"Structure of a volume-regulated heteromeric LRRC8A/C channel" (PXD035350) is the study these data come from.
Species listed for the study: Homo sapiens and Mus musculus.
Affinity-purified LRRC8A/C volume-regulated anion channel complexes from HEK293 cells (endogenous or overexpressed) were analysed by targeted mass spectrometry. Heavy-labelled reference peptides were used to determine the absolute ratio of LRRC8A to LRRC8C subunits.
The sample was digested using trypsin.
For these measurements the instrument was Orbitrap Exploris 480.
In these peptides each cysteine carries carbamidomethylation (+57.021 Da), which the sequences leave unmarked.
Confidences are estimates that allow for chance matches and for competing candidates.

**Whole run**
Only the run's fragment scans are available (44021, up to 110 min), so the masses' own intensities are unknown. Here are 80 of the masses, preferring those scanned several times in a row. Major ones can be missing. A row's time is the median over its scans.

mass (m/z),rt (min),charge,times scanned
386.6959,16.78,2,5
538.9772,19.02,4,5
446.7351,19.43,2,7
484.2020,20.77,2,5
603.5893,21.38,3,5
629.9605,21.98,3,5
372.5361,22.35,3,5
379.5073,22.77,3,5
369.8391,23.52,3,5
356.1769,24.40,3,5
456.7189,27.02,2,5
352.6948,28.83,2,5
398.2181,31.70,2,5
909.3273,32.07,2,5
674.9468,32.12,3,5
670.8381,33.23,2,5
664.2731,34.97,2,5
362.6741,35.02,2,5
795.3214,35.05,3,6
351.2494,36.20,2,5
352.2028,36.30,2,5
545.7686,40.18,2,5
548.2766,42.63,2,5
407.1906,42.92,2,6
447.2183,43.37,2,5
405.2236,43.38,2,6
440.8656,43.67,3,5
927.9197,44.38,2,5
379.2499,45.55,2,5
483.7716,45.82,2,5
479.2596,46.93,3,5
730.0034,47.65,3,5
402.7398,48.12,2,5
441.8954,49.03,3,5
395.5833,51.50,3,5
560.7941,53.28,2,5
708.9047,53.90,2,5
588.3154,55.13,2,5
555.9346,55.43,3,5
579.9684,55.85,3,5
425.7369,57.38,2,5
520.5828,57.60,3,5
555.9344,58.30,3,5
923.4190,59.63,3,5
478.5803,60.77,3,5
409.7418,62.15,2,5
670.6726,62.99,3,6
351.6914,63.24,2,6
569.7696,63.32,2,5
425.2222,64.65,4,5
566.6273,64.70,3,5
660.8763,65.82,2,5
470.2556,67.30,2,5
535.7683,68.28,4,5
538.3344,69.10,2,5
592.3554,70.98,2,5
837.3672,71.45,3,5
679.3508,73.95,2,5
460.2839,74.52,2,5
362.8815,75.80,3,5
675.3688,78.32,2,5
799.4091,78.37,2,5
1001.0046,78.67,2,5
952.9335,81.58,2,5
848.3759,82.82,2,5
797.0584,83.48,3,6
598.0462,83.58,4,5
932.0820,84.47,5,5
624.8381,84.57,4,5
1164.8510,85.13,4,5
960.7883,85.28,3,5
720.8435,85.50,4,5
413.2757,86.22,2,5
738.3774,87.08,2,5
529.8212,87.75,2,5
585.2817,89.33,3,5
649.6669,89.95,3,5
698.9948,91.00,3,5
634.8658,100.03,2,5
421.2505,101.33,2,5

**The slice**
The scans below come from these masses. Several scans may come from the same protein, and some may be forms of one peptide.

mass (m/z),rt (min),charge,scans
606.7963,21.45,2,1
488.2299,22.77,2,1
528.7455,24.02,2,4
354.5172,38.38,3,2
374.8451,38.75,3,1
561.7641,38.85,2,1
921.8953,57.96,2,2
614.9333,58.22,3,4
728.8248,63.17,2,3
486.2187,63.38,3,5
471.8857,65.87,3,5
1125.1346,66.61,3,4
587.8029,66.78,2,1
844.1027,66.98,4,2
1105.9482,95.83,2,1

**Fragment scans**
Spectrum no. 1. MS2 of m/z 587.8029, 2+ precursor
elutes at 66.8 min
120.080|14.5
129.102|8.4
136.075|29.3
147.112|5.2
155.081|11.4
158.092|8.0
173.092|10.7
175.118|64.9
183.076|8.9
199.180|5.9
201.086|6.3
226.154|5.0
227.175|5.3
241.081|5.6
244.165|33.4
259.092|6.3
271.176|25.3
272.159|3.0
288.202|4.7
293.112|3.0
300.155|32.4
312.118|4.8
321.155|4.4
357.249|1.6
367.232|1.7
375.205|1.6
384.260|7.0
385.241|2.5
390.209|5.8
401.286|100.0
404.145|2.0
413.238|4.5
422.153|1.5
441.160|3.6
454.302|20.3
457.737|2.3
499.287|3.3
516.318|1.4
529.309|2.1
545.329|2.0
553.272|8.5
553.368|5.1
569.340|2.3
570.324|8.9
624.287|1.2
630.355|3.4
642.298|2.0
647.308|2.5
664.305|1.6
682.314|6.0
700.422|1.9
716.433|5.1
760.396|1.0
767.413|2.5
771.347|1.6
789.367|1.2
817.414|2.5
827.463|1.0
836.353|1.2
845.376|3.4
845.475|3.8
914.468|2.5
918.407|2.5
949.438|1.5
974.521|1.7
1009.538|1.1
Peptide matches: {"EAEEYVPLPK": "99%"}
Ion assignments: y1 147.112, y2 244.165, y3 357.249, y4 454.302, y5 553.368, y6 716.433, y7 845.475, y8 974.521, b2 201.086, y1-H2O 129.102, y2-H2O 226.154, y7-H2O 827.463, b2-H2O 183.076, b3-H2O 312.118, b4-H2O 441.160, a2 173.092, int. EEY-H2O 404.145, int. EEY 422.153, Y immonium 136.075

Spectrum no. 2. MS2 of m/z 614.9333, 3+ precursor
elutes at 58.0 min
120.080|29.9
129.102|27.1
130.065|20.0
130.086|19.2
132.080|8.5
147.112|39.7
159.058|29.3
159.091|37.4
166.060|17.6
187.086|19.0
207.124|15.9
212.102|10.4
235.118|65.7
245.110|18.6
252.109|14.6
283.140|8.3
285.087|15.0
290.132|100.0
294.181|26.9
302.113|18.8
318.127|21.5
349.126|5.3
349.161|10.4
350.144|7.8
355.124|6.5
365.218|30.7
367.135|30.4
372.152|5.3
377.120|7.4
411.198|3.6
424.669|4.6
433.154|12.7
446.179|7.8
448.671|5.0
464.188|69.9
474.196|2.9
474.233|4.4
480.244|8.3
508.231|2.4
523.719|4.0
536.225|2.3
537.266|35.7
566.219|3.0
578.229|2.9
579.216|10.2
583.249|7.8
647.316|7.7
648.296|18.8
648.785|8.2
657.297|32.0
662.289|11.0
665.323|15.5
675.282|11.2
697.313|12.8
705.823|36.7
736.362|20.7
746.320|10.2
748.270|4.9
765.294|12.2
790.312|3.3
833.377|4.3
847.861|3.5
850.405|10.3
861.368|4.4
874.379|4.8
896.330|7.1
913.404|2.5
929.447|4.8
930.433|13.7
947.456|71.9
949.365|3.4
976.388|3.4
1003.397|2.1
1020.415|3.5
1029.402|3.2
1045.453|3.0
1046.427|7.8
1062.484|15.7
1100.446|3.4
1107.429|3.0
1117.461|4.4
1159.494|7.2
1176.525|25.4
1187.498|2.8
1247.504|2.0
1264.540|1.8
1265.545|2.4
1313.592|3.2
Peptide matches: {"MWDPHNDPNAQGDAFK": "99%"}
Ion assignments: y1 147.112, y2 294.181, y3 365.218, y4 480.244, y5 537.266, y6 665.323, y7 736.362, y8 850.405, y9 947.456, y9^2 474.233, y10 1062.484, y11 1176.525, y12 1313.592, y12^2 657.297, y13^2 705.823, b2 318.127, b3 433.154, b7 896.330, b7^2 448.671, b9 1107.429, y1-H2O 129.102, y1-NH3 130.086, y6-H2O 647.316, y6-NH3 648.296, y8-NH3 833.377, y9-H2O 929.447, y9-NH3 930.433, y10-NH3 1045.453, y11-NH3 1159.494, y12-NH3^2 648.785, y13-NH3^2 697.313, y15-NH3^2 847.861, a2 290.132, int. PH-CO 207.124, int. PN 212.102, int. PH 235.118, int. HN 252.109, int. PNA 283.140, int. WD 302.113, int. PHN 349.161, int. DPH 350.144, int. HND 367.135, int. AQGD 372.152, int. PNAQ 411.198, int. DPHN 464.188, int. WDPH 536.225, int. PNAQGD 583.249, int. PHNDPN 675.282, F immonium 120.080, W immonium 159.091

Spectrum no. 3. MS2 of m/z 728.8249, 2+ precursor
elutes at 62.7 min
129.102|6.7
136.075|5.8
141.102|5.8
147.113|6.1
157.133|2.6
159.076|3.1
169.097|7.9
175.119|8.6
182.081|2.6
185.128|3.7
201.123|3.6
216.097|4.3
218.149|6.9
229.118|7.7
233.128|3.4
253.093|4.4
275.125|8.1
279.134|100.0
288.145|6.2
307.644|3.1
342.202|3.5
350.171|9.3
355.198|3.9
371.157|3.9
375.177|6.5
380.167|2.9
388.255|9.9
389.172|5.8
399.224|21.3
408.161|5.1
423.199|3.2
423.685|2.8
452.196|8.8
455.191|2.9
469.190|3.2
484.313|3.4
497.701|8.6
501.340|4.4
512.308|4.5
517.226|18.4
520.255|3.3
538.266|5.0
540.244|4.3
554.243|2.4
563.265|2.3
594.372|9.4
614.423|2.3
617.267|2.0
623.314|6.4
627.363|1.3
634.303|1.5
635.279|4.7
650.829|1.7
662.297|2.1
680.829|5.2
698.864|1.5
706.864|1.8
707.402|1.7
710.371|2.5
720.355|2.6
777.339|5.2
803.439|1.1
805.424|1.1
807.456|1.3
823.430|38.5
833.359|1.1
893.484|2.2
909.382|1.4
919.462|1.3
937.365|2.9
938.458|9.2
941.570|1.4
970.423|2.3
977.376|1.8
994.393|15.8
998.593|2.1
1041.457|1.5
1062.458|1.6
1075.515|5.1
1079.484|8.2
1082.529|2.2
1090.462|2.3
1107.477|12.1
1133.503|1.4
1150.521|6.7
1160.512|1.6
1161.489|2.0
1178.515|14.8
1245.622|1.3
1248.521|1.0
Peptide matches: {"HHNQPYCGIAPY": "99%"}
Ion assignments: y1 182.081, y2 279.134, y3 350.171, b2 275.125, b3 389.172, b4 517.226, b6 777.339, b7 937.365, b7^2 469.190, b8 994.393, b8^2 497.701, b9 1107.477, b9^2 554.243, b10 1178.515, b3-H2O 371.157, b6-H2O^2 380.167, b8-NH3 977.376, b10-H2O 1160.512, b10-NH3 1161.489, a7 909.382, a9 1079.484, a10 1150.521, int. AP-CO 141.102, int. IA-CO 157.133, int. AP 169.097, int. IA 185.128, int. PYCGIA 662.297, Y immonium 136.075

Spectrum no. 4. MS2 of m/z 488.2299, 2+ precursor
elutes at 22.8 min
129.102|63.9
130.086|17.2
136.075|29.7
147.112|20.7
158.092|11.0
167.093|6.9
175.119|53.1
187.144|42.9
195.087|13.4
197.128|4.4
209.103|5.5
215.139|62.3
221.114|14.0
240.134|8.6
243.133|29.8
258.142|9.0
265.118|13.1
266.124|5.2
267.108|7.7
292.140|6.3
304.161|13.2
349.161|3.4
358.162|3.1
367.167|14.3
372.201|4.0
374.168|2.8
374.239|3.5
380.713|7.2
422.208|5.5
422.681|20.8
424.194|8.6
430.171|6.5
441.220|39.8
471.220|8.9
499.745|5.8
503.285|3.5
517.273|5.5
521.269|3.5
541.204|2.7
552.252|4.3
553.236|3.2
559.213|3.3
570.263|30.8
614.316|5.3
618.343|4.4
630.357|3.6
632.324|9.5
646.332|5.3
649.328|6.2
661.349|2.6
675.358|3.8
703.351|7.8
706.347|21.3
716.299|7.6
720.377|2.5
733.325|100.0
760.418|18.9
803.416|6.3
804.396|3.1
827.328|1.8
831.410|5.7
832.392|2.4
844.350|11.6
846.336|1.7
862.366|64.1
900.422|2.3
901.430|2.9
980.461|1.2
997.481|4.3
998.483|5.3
Peptide matches: {"IEYEHER": "99%"}
Ion assignments: y1 175.119, y2 304.161, y3 441.220, y4 570.263, y5 733.325, y5^2 367.167, y6 862.366, b2 243.133, y1-NH3 158.092, y3-NH3 424.194, y4-H2O 552.252, y4-NH3 553.236, y5-NH3 716.299, y5-H2O^2 358.162, y6-H2O 844.350, y6-H2O^2 422.681, a2 215.139, int. EH 267.108, int. YEH 430.171, int. EYEH 559.213, Y immonium 136.075

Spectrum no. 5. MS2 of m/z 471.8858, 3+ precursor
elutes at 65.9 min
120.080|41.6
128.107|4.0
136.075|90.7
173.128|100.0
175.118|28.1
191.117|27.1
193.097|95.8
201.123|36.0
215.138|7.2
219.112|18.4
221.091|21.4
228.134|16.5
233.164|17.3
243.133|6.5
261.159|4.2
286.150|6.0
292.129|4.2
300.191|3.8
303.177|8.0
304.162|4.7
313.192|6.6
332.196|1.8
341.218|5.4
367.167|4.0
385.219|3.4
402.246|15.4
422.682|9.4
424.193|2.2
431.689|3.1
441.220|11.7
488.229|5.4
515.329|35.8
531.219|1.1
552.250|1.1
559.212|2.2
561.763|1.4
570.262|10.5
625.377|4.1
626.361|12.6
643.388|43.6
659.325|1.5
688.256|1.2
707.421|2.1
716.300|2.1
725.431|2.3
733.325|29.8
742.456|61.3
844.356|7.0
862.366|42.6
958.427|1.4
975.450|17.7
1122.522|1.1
Relative to scan 4, the neutral mass is about 438.19 Da heavier. Recurring here: scan 4's y1, y2, y3, y4, y5, y5^2 and y6.
Peptide matches: {"GYAFIEYEHER": "99%"}
Ion assignments: y1 175.118, y2 304.162, y3 441.220, y4 570.262, y5 733.325, y5^2 367.167, y6 862.366, y6^2 431.689, y7 975.450, y7^2 488.229, y8 1122.522, y8^2 561.763, b2 221.091, b3 292.129, y2-H2O 286.150, y3-NH3 424.193, y4-H2O 552.250, y5-NH3 716.300, y6-H2O 844.356, y6-H2O^2 422.682, y7-NH3 958.427, a2 193.097, int. AF-CO 191.117, int. IE-CO 215.138, int. AF 219.112, int. FI-CO 233.164, int. IE 243.133, int. FI 261.159, int. AFI 332.196, int. EYEH 559.212, F immonium 120.080, Y immonium 136.075

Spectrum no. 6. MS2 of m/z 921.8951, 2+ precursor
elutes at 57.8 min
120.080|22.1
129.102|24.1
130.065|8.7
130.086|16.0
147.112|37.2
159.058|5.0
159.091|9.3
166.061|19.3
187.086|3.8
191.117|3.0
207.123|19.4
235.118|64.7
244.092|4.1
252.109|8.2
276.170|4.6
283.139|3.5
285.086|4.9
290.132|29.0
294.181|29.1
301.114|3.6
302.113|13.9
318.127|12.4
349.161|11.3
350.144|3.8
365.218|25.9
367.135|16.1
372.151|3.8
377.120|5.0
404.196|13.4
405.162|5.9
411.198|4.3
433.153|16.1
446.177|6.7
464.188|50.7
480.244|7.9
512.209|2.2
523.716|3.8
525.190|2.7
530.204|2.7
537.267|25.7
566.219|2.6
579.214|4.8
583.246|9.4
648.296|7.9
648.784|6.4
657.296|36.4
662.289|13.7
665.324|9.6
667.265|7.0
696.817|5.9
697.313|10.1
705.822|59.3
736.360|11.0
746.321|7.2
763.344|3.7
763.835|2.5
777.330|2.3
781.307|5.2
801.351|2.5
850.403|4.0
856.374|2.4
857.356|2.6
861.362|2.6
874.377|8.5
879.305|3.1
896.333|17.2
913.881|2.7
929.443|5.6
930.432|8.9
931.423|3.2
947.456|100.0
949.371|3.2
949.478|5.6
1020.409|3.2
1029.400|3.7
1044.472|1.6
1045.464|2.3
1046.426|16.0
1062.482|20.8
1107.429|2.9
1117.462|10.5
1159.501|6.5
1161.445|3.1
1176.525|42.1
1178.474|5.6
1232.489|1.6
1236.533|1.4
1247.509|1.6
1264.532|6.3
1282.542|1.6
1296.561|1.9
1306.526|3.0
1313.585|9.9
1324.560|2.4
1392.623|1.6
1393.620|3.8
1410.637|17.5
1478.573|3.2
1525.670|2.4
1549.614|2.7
Same neutral mass as scan 2, in a different charge state and at about the same time. Shared peaks include that scan's y7, y8, y9, y10, y11, y12, y12^2 and y13^2.
Peptide matches: {"MWDPHNDPNAQGDAFK": "99%"}
Ion assignments: y1 147.112, y2 294.181, y3 365.218, y4 480.244, y5 537.267, y6 665.324, y7 736.360, y8 850.403, y9 947.456, y10 1062.482, y11 1176.525, y12 1313.585, y12^2 657.296, y13 1410.637, y13^2 705.822, y14 1525.670, y15^2 856.374, b2 318.127, b3 433.153, b4 530.204, b5 667.265, b6 781.307, b7 896.333, b9 1107.429, b10 1178.474, b11 1306.526, b13 1478.573, b14 1549.614, y1-H2O 129.102, y1-NH3 130.086, y2-H2O 276.170, y6-NH3 648.296, y9-H2O 929.443, y9-NH3 930.432, y10-H2O 1044.472, y10-NH3 1045.464, y11-NH3 1159.501, y12-NH3 1296.561, y12-NH3^2 648.784, y13-H2O 1392.623, y13-NH3 1393.620, y13-H2O^2 696.817, y13-NH3^2 697.313, b7-NH3 879.305, b10-NH3 1161.445, a2 290.132, a3 405.162, int. PH-CO 207.123, int. PH 235.118, int. GDA 244.092, int. HN 252.109, int. PNA 283.139, int. QGD 301.114, int. WD 302.113, int. PHN 349.161, int. DPH 350.144, int. HND 367.135, int. AQGD 372.151, int. PNAQ 411.198, int. DPHN 464.188, int. PNAQGD 583.246, F immonium 120.080, W immonium 159.091

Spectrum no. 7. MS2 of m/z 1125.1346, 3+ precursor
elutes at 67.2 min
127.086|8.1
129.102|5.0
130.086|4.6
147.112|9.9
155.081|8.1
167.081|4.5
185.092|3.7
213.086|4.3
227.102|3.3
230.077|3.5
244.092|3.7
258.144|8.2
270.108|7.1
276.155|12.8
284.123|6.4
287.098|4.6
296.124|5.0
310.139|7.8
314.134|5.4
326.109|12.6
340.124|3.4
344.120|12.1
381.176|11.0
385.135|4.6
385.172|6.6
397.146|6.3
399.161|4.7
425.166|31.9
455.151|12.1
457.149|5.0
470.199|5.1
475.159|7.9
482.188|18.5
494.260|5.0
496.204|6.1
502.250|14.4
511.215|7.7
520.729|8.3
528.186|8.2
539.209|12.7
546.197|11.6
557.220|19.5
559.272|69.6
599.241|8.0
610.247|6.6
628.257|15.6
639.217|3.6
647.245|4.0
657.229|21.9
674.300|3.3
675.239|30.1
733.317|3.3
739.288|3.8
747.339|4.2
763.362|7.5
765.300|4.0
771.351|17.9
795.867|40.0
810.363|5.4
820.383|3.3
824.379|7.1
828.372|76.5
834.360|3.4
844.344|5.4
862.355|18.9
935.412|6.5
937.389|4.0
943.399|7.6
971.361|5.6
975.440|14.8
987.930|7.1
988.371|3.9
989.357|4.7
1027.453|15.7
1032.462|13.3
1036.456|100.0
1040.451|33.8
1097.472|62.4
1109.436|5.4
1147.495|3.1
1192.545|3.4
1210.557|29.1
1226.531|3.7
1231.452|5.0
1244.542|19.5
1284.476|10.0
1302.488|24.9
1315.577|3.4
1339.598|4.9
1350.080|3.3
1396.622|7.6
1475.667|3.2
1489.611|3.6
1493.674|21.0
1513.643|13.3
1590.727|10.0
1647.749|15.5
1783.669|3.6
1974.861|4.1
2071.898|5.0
Peptide matches: {"GGGGDMAEPSEAGDAPPDDGPPGELGPDGPDGPEEK": "99%"}
Ion assignments: y1 147.112, y2 276.155, y4 502.250, y5 559.272, y6 674.300, y7 771.351, y8 828.372, y9 943.399, y10 1040.451, y10^2 520.729, y11 1097.472, y12 1210.557, y13 1339.598, y14 1396.622, y15 1493.674, y15^2 747.339, y16 1590.727, y16^2 795.867, y17 1647.749, y17^2 824.379, y20 1974.861, y20^2 987.930, y21 2071.898, y21^2 1036.456, y28^2 1350.080, b5 344.120, b6 475.159, b7 546.197, b8 675.239, b11 988.371, b14 1231.452, b15 1302.488, b20 1783.669, y1-H2O 129.102, y1-NH3 130.086, y2-H2O 258.144, y8-H2O 810.363, y12-H2O 1192.545, y15-H2O 1475.667, y21-H2O^2 1027.453, b5-H2O 326.109, b6-H2O 457.149, b7-H2O 528.186, b8-H2O 657.229, b15-H2O 1284.476, a8 647.245, int. GP-CO 127.086, int. GP 155.081, int. PS-H2O 167.081, int. PS 185.092, int. PD 213.086, int. EP 227.102, int. GGD 230.077, int. AGD 244.092, int. DGP 270.108, int. DAP 284.123, int. GGGD 287.098, int. EPS-H2O 296.124, int. PPD 310.139, int. EPS 314.134, int. DAPP 381.176, int. PDDG 385.135, int. AEPS 385.172, int. PPDD 425.166, int. PPDDG 482.188, int. PPGEL 494.260, int. PDGPE 496.204, int. PDGPDG 539.209, int. PSEAGD 557.220

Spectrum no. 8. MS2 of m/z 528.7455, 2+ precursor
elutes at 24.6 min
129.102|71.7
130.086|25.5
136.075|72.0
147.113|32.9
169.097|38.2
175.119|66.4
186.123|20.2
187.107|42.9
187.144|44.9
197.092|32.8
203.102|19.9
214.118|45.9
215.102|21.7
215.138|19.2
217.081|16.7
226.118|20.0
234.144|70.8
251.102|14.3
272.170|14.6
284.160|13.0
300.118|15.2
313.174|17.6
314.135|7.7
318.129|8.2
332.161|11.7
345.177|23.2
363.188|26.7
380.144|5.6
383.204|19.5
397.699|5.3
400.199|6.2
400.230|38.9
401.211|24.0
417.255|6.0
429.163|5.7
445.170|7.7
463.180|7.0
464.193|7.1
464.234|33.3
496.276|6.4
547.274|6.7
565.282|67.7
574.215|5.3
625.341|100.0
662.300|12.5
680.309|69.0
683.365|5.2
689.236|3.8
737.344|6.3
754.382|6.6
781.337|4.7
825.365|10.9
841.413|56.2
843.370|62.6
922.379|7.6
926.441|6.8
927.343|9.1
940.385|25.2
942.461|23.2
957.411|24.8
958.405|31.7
Peptide matches: {"VNYDTTESK": "99%"}
Ion assignments: y1 147.113, y2 234.144, y3 363.188, y4 464.234, y5 565.282, y6 680.309, y7 843.370, y8 957.411, b2 214.118, y1-H2O 129.102, y1-NH3 130.086, y3-H2O 345.177, y5-H2O 547.274, y6-H2O 662.300, y7-H2O 825.365, y8-NH3 940.385, b2-NH3 197.092, a2 186.123, int. TT 203.102, int. DT 217.081, int. DTT-H2O 300.118, int. DTT 318.129, int. YDT 380.144, Y immonium 136.075

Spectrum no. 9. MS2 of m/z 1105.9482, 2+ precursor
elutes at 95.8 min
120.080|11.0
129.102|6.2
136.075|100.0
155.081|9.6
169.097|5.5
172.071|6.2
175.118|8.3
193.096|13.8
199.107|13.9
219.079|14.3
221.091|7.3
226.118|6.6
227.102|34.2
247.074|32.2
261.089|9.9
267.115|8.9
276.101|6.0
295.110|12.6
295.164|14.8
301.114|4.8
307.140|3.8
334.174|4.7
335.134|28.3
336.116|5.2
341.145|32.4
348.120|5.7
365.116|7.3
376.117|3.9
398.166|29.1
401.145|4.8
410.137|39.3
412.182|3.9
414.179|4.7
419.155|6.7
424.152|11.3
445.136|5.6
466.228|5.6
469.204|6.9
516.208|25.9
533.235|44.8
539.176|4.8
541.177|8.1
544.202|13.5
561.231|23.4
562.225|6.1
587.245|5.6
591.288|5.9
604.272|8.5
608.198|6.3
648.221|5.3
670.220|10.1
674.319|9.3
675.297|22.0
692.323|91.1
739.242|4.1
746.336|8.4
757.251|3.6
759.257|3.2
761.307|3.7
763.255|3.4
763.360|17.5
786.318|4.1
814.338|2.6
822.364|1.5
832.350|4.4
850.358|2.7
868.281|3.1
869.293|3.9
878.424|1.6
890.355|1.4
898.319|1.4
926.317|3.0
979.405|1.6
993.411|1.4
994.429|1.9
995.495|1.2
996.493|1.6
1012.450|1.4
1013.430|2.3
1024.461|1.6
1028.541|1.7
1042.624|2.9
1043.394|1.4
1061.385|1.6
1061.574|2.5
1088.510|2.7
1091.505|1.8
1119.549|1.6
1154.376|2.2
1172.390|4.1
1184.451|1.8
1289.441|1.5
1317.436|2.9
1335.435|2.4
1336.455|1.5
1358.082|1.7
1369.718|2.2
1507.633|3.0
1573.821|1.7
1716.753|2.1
Peptide matches: {"DMYMESEGGDGYLAPENGYL": "99%"}
Ion assignments: y2 295.164, y4 466.228, y6 692.323, y7 763.360, b2 247.074, b3 410.137, b4 541.177, b5 670.220, b6 757.251, b11 1172.390, b12 1335.435, y3-H2O 334.174, y6-H2O 674.319, y6-NH3 675.297, y7-NH3 746.336, b6-H2O 739.242, b7-H2O 868.281, b11-H2O 1154.376, b12-H2O 1317.436, a2 219.079, int. AP 169.097, int. NG 172.071, int. GY-CO 193.096, int. PE-CO 199.107, int. GY 221.091, int. PE 227.102, int. ME 261.089, int. MY-CO 267.115, int. MY 295.110, int. ENG 301.114, int. NGY 335.134, int. DGY 336.116, int. PEN 341.145, int. MES 348.120, int. PENG 398.166, int. APEN 412.182, int. YME 424.152, int. PENGY 561.231, Y immonium 136.075

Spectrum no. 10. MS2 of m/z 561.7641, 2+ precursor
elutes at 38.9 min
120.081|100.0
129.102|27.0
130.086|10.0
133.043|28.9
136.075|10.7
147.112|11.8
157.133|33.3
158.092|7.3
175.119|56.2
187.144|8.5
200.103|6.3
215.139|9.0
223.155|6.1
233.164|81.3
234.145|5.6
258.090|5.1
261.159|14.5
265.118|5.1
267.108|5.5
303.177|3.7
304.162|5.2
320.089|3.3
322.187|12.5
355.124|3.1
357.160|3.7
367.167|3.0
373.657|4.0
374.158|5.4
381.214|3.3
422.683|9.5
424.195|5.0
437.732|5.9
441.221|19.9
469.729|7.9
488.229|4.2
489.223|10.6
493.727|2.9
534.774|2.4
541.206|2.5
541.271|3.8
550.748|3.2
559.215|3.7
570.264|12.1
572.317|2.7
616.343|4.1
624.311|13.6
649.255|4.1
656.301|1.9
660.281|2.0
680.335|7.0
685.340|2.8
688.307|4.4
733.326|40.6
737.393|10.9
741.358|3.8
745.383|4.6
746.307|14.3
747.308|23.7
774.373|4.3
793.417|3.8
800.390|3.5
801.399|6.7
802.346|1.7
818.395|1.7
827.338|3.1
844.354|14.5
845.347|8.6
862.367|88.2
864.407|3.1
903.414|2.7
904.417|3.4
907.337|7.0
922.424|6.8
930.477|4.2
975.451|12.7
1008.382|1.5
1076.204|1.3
Relative to scan 4, this peptide measures about 147.07 Da heavier. Shared peaks include that scan's y1, y2, y3, y4, y5, y5^2 and y6.
Peptide matches: {"FIEYEHER": "99%"}
Ion assignments: y1 175.119, y2 304.162, y3 441.221, y4 570.264, y5 733.326, y5^2 367.167, y6 862.367, y7 975.451, y7^2 488.229, b2 261.159, y1-NH3 158.092, y3-NH3 424.195, y6-H2O 844.354, y6-NH3 845.347, y6-H2O^2 422.683, a2 233.164, int. EH 267.108, int. EYEH 559.215, F immonium 120.081, Y immonium 136.075

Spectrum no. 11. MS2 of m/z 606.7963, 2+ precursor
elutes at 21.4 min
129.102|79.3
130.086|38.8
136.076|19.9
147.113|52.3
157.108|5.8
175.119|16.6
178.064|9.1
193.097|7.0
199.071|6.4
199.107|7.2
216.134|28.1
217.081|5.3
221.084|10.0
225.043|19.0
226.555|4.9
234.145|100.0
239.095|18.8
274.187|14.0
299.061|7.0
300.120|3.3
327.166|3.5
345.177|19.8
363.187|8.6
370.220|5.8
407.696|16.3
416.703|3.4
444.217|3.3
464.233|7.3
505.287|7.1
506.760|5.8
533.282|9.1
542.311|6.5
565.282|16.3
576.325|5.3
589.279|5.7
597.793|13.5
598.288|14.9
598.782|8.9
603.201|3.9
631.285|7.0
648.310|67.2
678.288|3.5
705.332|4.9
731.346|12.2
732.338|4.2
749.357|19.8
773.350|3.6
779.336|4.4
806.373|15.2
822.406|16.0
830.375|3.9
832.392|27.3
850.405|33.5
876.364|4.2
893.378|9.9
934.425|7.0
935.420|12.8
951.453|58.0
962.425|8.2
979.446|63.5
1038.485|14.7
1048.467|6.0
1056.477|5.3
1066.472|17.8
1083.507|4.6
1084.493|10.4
Against scan 8, this peptide measures about 156.10 Da heavier. The peaks in common include that scan's y1, y2, y3, y4 and y5. Moved by the same mass: scan 8's b2 to 370.220 (b3 here).
Peptide matches: {"RVNYDTTESK": "99%"}
Ion assignments: y1 147.113, y2 234.145, y3 363.187, y4 464.233, y5 565.282, y9 1056.477, b3 370.220, b4 533.282, b5 648.310, b6 749.357, b7 850.405, b8 979.446, b9 1066.472, y1-H2O 129.102, y1-NH3 130.086, y2-H2O 216.134, y3-H2O 345.177, b5-NH3 631.285, b6-H2O 731.346, b7-H2O 832.392, b7-H2O^2 416.703, b8-NH3 962.425, b9-H2O 1048.467, a4 505.287, a7 822.406, a8 951.453, a9 1038.485, parent-H2O^2 597.793, parent-NH3^2 598.288, int. DT-H2O 199.071, int. DT 217.081, Y immonium 136.076

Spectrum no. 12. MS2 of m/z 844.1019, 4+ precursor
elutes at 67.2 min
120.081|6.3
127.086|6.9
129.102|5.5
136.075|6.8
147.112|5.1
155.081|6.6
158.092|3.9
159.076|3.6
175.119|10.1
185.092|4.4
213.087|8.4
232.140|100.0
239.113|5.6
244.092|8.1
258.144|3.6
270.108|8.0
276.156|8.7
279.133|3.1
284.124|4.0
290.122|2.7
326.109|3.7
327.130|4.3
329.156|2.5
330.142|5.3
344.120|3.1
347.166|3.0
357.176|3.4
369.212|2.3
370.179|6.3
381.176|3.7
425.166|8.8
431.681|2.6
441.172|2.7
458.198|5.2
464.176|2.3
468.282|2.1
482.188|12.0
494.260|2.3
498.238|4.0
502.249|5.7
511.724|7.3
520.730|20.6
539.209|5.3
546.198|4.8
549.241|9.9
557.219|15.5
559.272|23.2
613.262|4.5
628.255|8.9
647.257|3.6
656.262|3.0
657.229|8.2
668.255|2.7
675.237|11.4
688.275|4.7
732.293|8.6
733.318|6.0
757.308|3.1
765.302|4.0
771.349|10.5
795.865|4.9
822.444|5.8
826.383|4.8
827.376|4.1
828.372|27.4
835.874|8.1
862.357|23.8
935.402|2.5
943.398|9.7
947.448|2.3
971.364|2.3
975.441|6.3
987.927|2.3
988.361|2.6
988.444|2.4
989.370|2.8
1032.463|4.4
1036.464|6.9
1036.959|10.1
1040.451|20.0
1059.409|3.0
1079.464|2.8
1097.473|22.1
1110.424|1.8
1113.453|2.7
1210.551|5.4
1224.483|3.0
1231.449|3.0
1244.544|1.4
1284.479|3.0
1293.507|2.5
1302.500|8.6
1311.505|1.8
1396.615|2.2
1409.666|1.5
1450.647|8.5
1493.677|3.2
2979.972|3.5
Same neutral mass as scan 7, in a different charge state and at about the same time. Recurring here: that scan's y10^2, y11, y12, y14, y15, y16^2, y20^2 and y21^2.
Peptide matches: {"GGGGDMAEPSEAGDAPPDDGPPGELGPDGPDGPEEK": "99%"}
Ion assignments: y1 147.112, y2 276.156, y4 502.249, y5 559.272, y7 771.349, y8 828.372, y9 943.398, y10 1040.451, y10^2 520.730, y11 1097.473, y11^2 549.241, y12 1210.551, y14 1396.615, y15 1493.677, y16^2 795.865, y20^2 987.927, y21^2 1036.464, b5 344.120, b7 546.198, b8 675.237, b11 988.361, b12 1059.409, b14 1231.449, b15 1302.500, y1-H2O 129.102, y2-H2O 258.144, y10-H2O^2 511.724, y11-H2O 1079.464, b5-H2O 326.109, b8-H2O 657.229, b15-H2O 1284.479, int. AGD 244.092, int. DGP 270.108, int. DAP 284.124, int. GPDG 327.130, int. GELG 357.176, int. DAPP 381.176, int. PPDD 425.166, int. PPDDG 482.188, int. PPGEL 494.260, int. PDGPDG 539.209, int. PSEAGD 557.219, b11 iso1 989.370, y21^2 iso1 1036.959

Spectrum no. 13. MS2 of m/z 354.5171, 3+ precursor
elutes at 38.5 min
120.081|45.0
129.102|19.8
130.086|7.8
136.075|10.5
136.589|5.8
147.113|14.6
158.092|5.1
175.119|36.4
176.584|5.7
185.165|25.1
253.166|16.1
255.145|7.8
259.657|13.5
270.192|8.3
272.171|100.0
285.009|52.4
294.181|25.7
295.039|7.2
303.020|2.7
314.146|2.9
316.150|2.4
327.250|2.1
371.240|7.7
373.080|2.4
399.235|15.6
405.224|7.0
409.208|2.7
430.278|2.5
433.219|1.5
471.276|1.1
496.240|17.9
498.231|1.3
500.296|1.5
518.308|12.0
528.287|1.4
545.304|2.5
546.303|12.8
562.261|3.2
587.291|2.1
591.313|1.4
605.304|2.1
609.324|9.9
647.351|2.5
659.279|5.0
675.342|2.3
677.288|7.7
Peptide matches: {"IREFEDPR": "99%"}
Ion assignments: y1 175.119, y2 272.171, y2^2 136.589, b2 270.192, b3 399.235, b4 546.303, b5 675.342, y1-NH3 158.092, y2-NH3 255.145, y4-H2O 498.231, b2-NH3 253.166, b4-H2O 528.287, a3 371.240, a4 518.308, a5 647.351, int. REF 433.219, int. REFE 562.261, F immonium 120.081

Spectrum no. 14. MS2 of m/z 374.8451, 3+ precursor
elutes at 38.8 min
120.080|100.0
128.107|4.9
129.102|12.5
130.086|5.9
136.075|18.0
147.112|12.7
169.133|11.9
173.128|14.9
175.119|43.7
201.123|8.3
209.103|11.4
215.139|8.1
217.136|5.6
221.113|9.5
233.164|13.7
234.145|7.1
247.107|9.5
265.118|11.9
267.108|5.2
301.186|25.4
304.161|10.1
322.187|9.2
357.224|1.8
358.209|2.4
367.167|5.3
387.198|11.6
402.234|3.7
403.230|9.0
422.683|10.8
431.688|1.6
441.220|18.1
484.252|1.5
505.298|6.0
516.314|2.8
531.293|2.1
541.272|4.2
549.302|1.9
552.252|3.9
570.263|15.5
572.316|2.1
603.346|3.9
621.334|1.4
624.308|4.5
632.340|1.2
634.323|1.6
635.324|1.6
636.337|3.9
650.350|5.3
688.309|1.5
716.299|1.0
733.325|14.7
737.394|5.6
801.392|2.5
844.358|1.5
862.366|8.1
Same neutral mass as scan 10, in a different charge state and at about the same time. The peaks in common include scan 10's y1, y2, y3, y4, y5, y5^2 and y6.
Peptide matches: {"FIEYEHER": "99%"}
Ion assignments: y1 175.119, y2 304.161, y3 441.220, y3^2 221.113, y4 570.263, y5 733.325, y5^2 367.167, y6 862.366, y6^2 431.688, y4-H2O 552.252, y5-NH3 716.299, y6-H2O 844.358, y6-H2O^2 422.683, a2 233.164, int. EH 267.108, F immonium 120.080, Y immonium 136.075

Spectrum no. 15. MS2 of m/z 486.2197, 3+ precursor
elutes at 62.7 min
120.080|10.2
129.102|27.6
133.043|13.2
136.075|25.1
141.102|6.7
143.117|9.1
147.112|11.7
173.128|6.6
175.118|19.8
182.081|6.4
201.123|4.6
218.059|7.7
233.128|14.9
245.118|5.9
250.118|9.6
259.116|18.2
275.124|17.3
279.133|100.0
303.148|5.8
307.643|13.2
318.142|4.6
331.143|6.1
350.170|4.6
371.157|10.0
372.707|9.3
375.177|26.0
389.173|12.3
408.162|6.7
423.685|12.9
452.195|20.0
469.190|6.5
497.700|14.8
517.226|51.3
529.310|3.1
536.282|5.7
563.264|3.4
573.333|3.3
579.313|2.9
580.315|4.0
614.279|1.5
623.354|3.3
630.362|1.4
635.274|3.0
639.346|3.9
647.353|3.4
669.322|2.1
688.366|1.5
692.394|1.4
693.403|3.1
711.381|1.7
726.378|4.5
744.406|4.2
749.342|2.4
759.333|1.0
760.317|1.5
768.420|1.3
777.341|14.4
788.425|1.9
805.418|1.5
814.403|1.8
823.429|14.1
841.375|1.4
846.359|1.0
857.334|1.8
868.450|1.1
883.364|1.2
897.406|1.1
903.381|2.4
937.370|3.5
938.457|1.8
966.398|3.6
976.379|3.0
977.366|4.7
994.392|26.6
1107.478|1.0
Same neutral mass as scan 3, in a different charge state and at about the same time. Recurring here: scan 3's b7, b7^2, b8, b8^2, b9, y1, y2 and y3.
Peptide matches: {"HHNQPYCGIAPY": "99%"}
Ion assignments: y1 182.081, y2 279.133, y3 350.170, b2 275.124, b4 517.226, b4^2 259.116, b5 614.279, b5^2 307.643, b6 777.341, b7 937.370, b7^2 469.190, b8 994.392, b8^2 497.700, b9 1107.478, b3-H2O 371.157, b6-H2O 759.333, b6-NH3 760.317, b8-H2O 976.379, b8-NH3 977.366, a6 749.342, a8 966.398, int. CG 218.059, int. CGI 331.143, C(cam) immonium 133.043, Y immonium 136.075

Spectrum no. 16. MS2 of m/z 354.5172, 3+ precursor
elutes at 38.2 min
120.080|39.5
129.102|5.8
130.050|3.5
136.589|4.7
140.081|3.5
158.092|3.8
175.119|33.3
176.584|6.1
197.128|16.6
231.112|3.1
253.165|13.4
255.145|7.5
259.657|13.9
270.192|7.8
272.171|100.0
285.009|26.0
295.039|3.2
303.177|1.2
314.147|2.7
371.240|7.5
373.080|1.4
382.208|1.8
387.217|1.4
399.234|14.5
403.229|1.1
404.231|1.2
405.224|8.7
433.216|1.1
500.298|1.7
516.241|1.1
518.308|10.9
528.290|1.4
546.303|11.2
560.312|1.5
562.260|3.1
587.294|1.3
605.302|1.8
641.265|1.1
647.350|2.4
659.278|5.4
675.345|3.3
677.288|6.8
Same precursor as scan 13 and at about the same time. The peaks in common include that scan's b2, b3, b4, b5, y1, y2 and y2^2.
Peptide matches: {"IREFEDPR": "99%"}
Ion assignments: y1 175.119, y2 272.171, y2^2 136.589, y4 516.241, b2 270.192, b3 399.234, b4 546.303, b5 675.345, y1-NH3 158.092, y2-NH3 255.145, b2-NH3 253.165, b3-NH3 382.208, b4-H2O 528.290, a3 371.240, a4 518.308, a5 647.350, int. REF 433.216, int. REFE 562.260, F immonium 120.080

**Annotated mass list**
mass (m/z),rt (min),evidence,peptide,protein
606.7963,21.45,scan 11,RVNYDTTESK,SNRNP70
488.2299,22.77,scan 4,IEYEHER,SNRNP70
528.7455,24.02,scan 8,VNYDTTESK,SNRNP70
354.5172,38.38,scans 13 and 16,IREFEDPR,SNRNP70
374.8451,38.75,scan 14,FIEYEHER,SNRNP70
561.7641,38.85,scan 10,FIEYEHER,SNRNP70
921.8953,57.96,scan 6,MWDPHNDPNAQGDAFK,SNRNP70
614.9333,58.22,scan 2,MWDPHNDPNAQGDAFK,SNRNP70
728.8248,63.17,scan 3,HHNQPYCGIAPY,SNRNP70
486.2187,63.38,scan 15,HHNQPYCGIAPY,SNRNP70
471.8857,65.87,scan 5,GYAFIEYEHER,SNRNP70
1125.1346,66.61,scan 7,GGGGDMAEPSEAGDAPPDDGPPGELGPDGPDGPEEK,SNRNP70
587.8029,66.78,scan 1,EAEEYVPLPK,RUVBL1
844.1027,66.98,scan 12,GGGGDMAEPSEAGDAPPDDGPPGELGPDGPDGPEEK,SNRNP70
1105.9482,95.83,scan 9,DMYMESEGGDGYLAPENGYL,SNRNP70

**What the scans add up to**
- Scans 2, 3, 4, 5, 6, 7, 8, 9, 10, 11, 12, 13, 14, 15 and 16: 10 peptides of U1 small nuclear ribonucleoprotein 70 kDa (SNRNP70, P08621). These scans cover residues 33-52, 88-103, 109-118, 145-155, 311-346 and 412-431 of its 437 residues.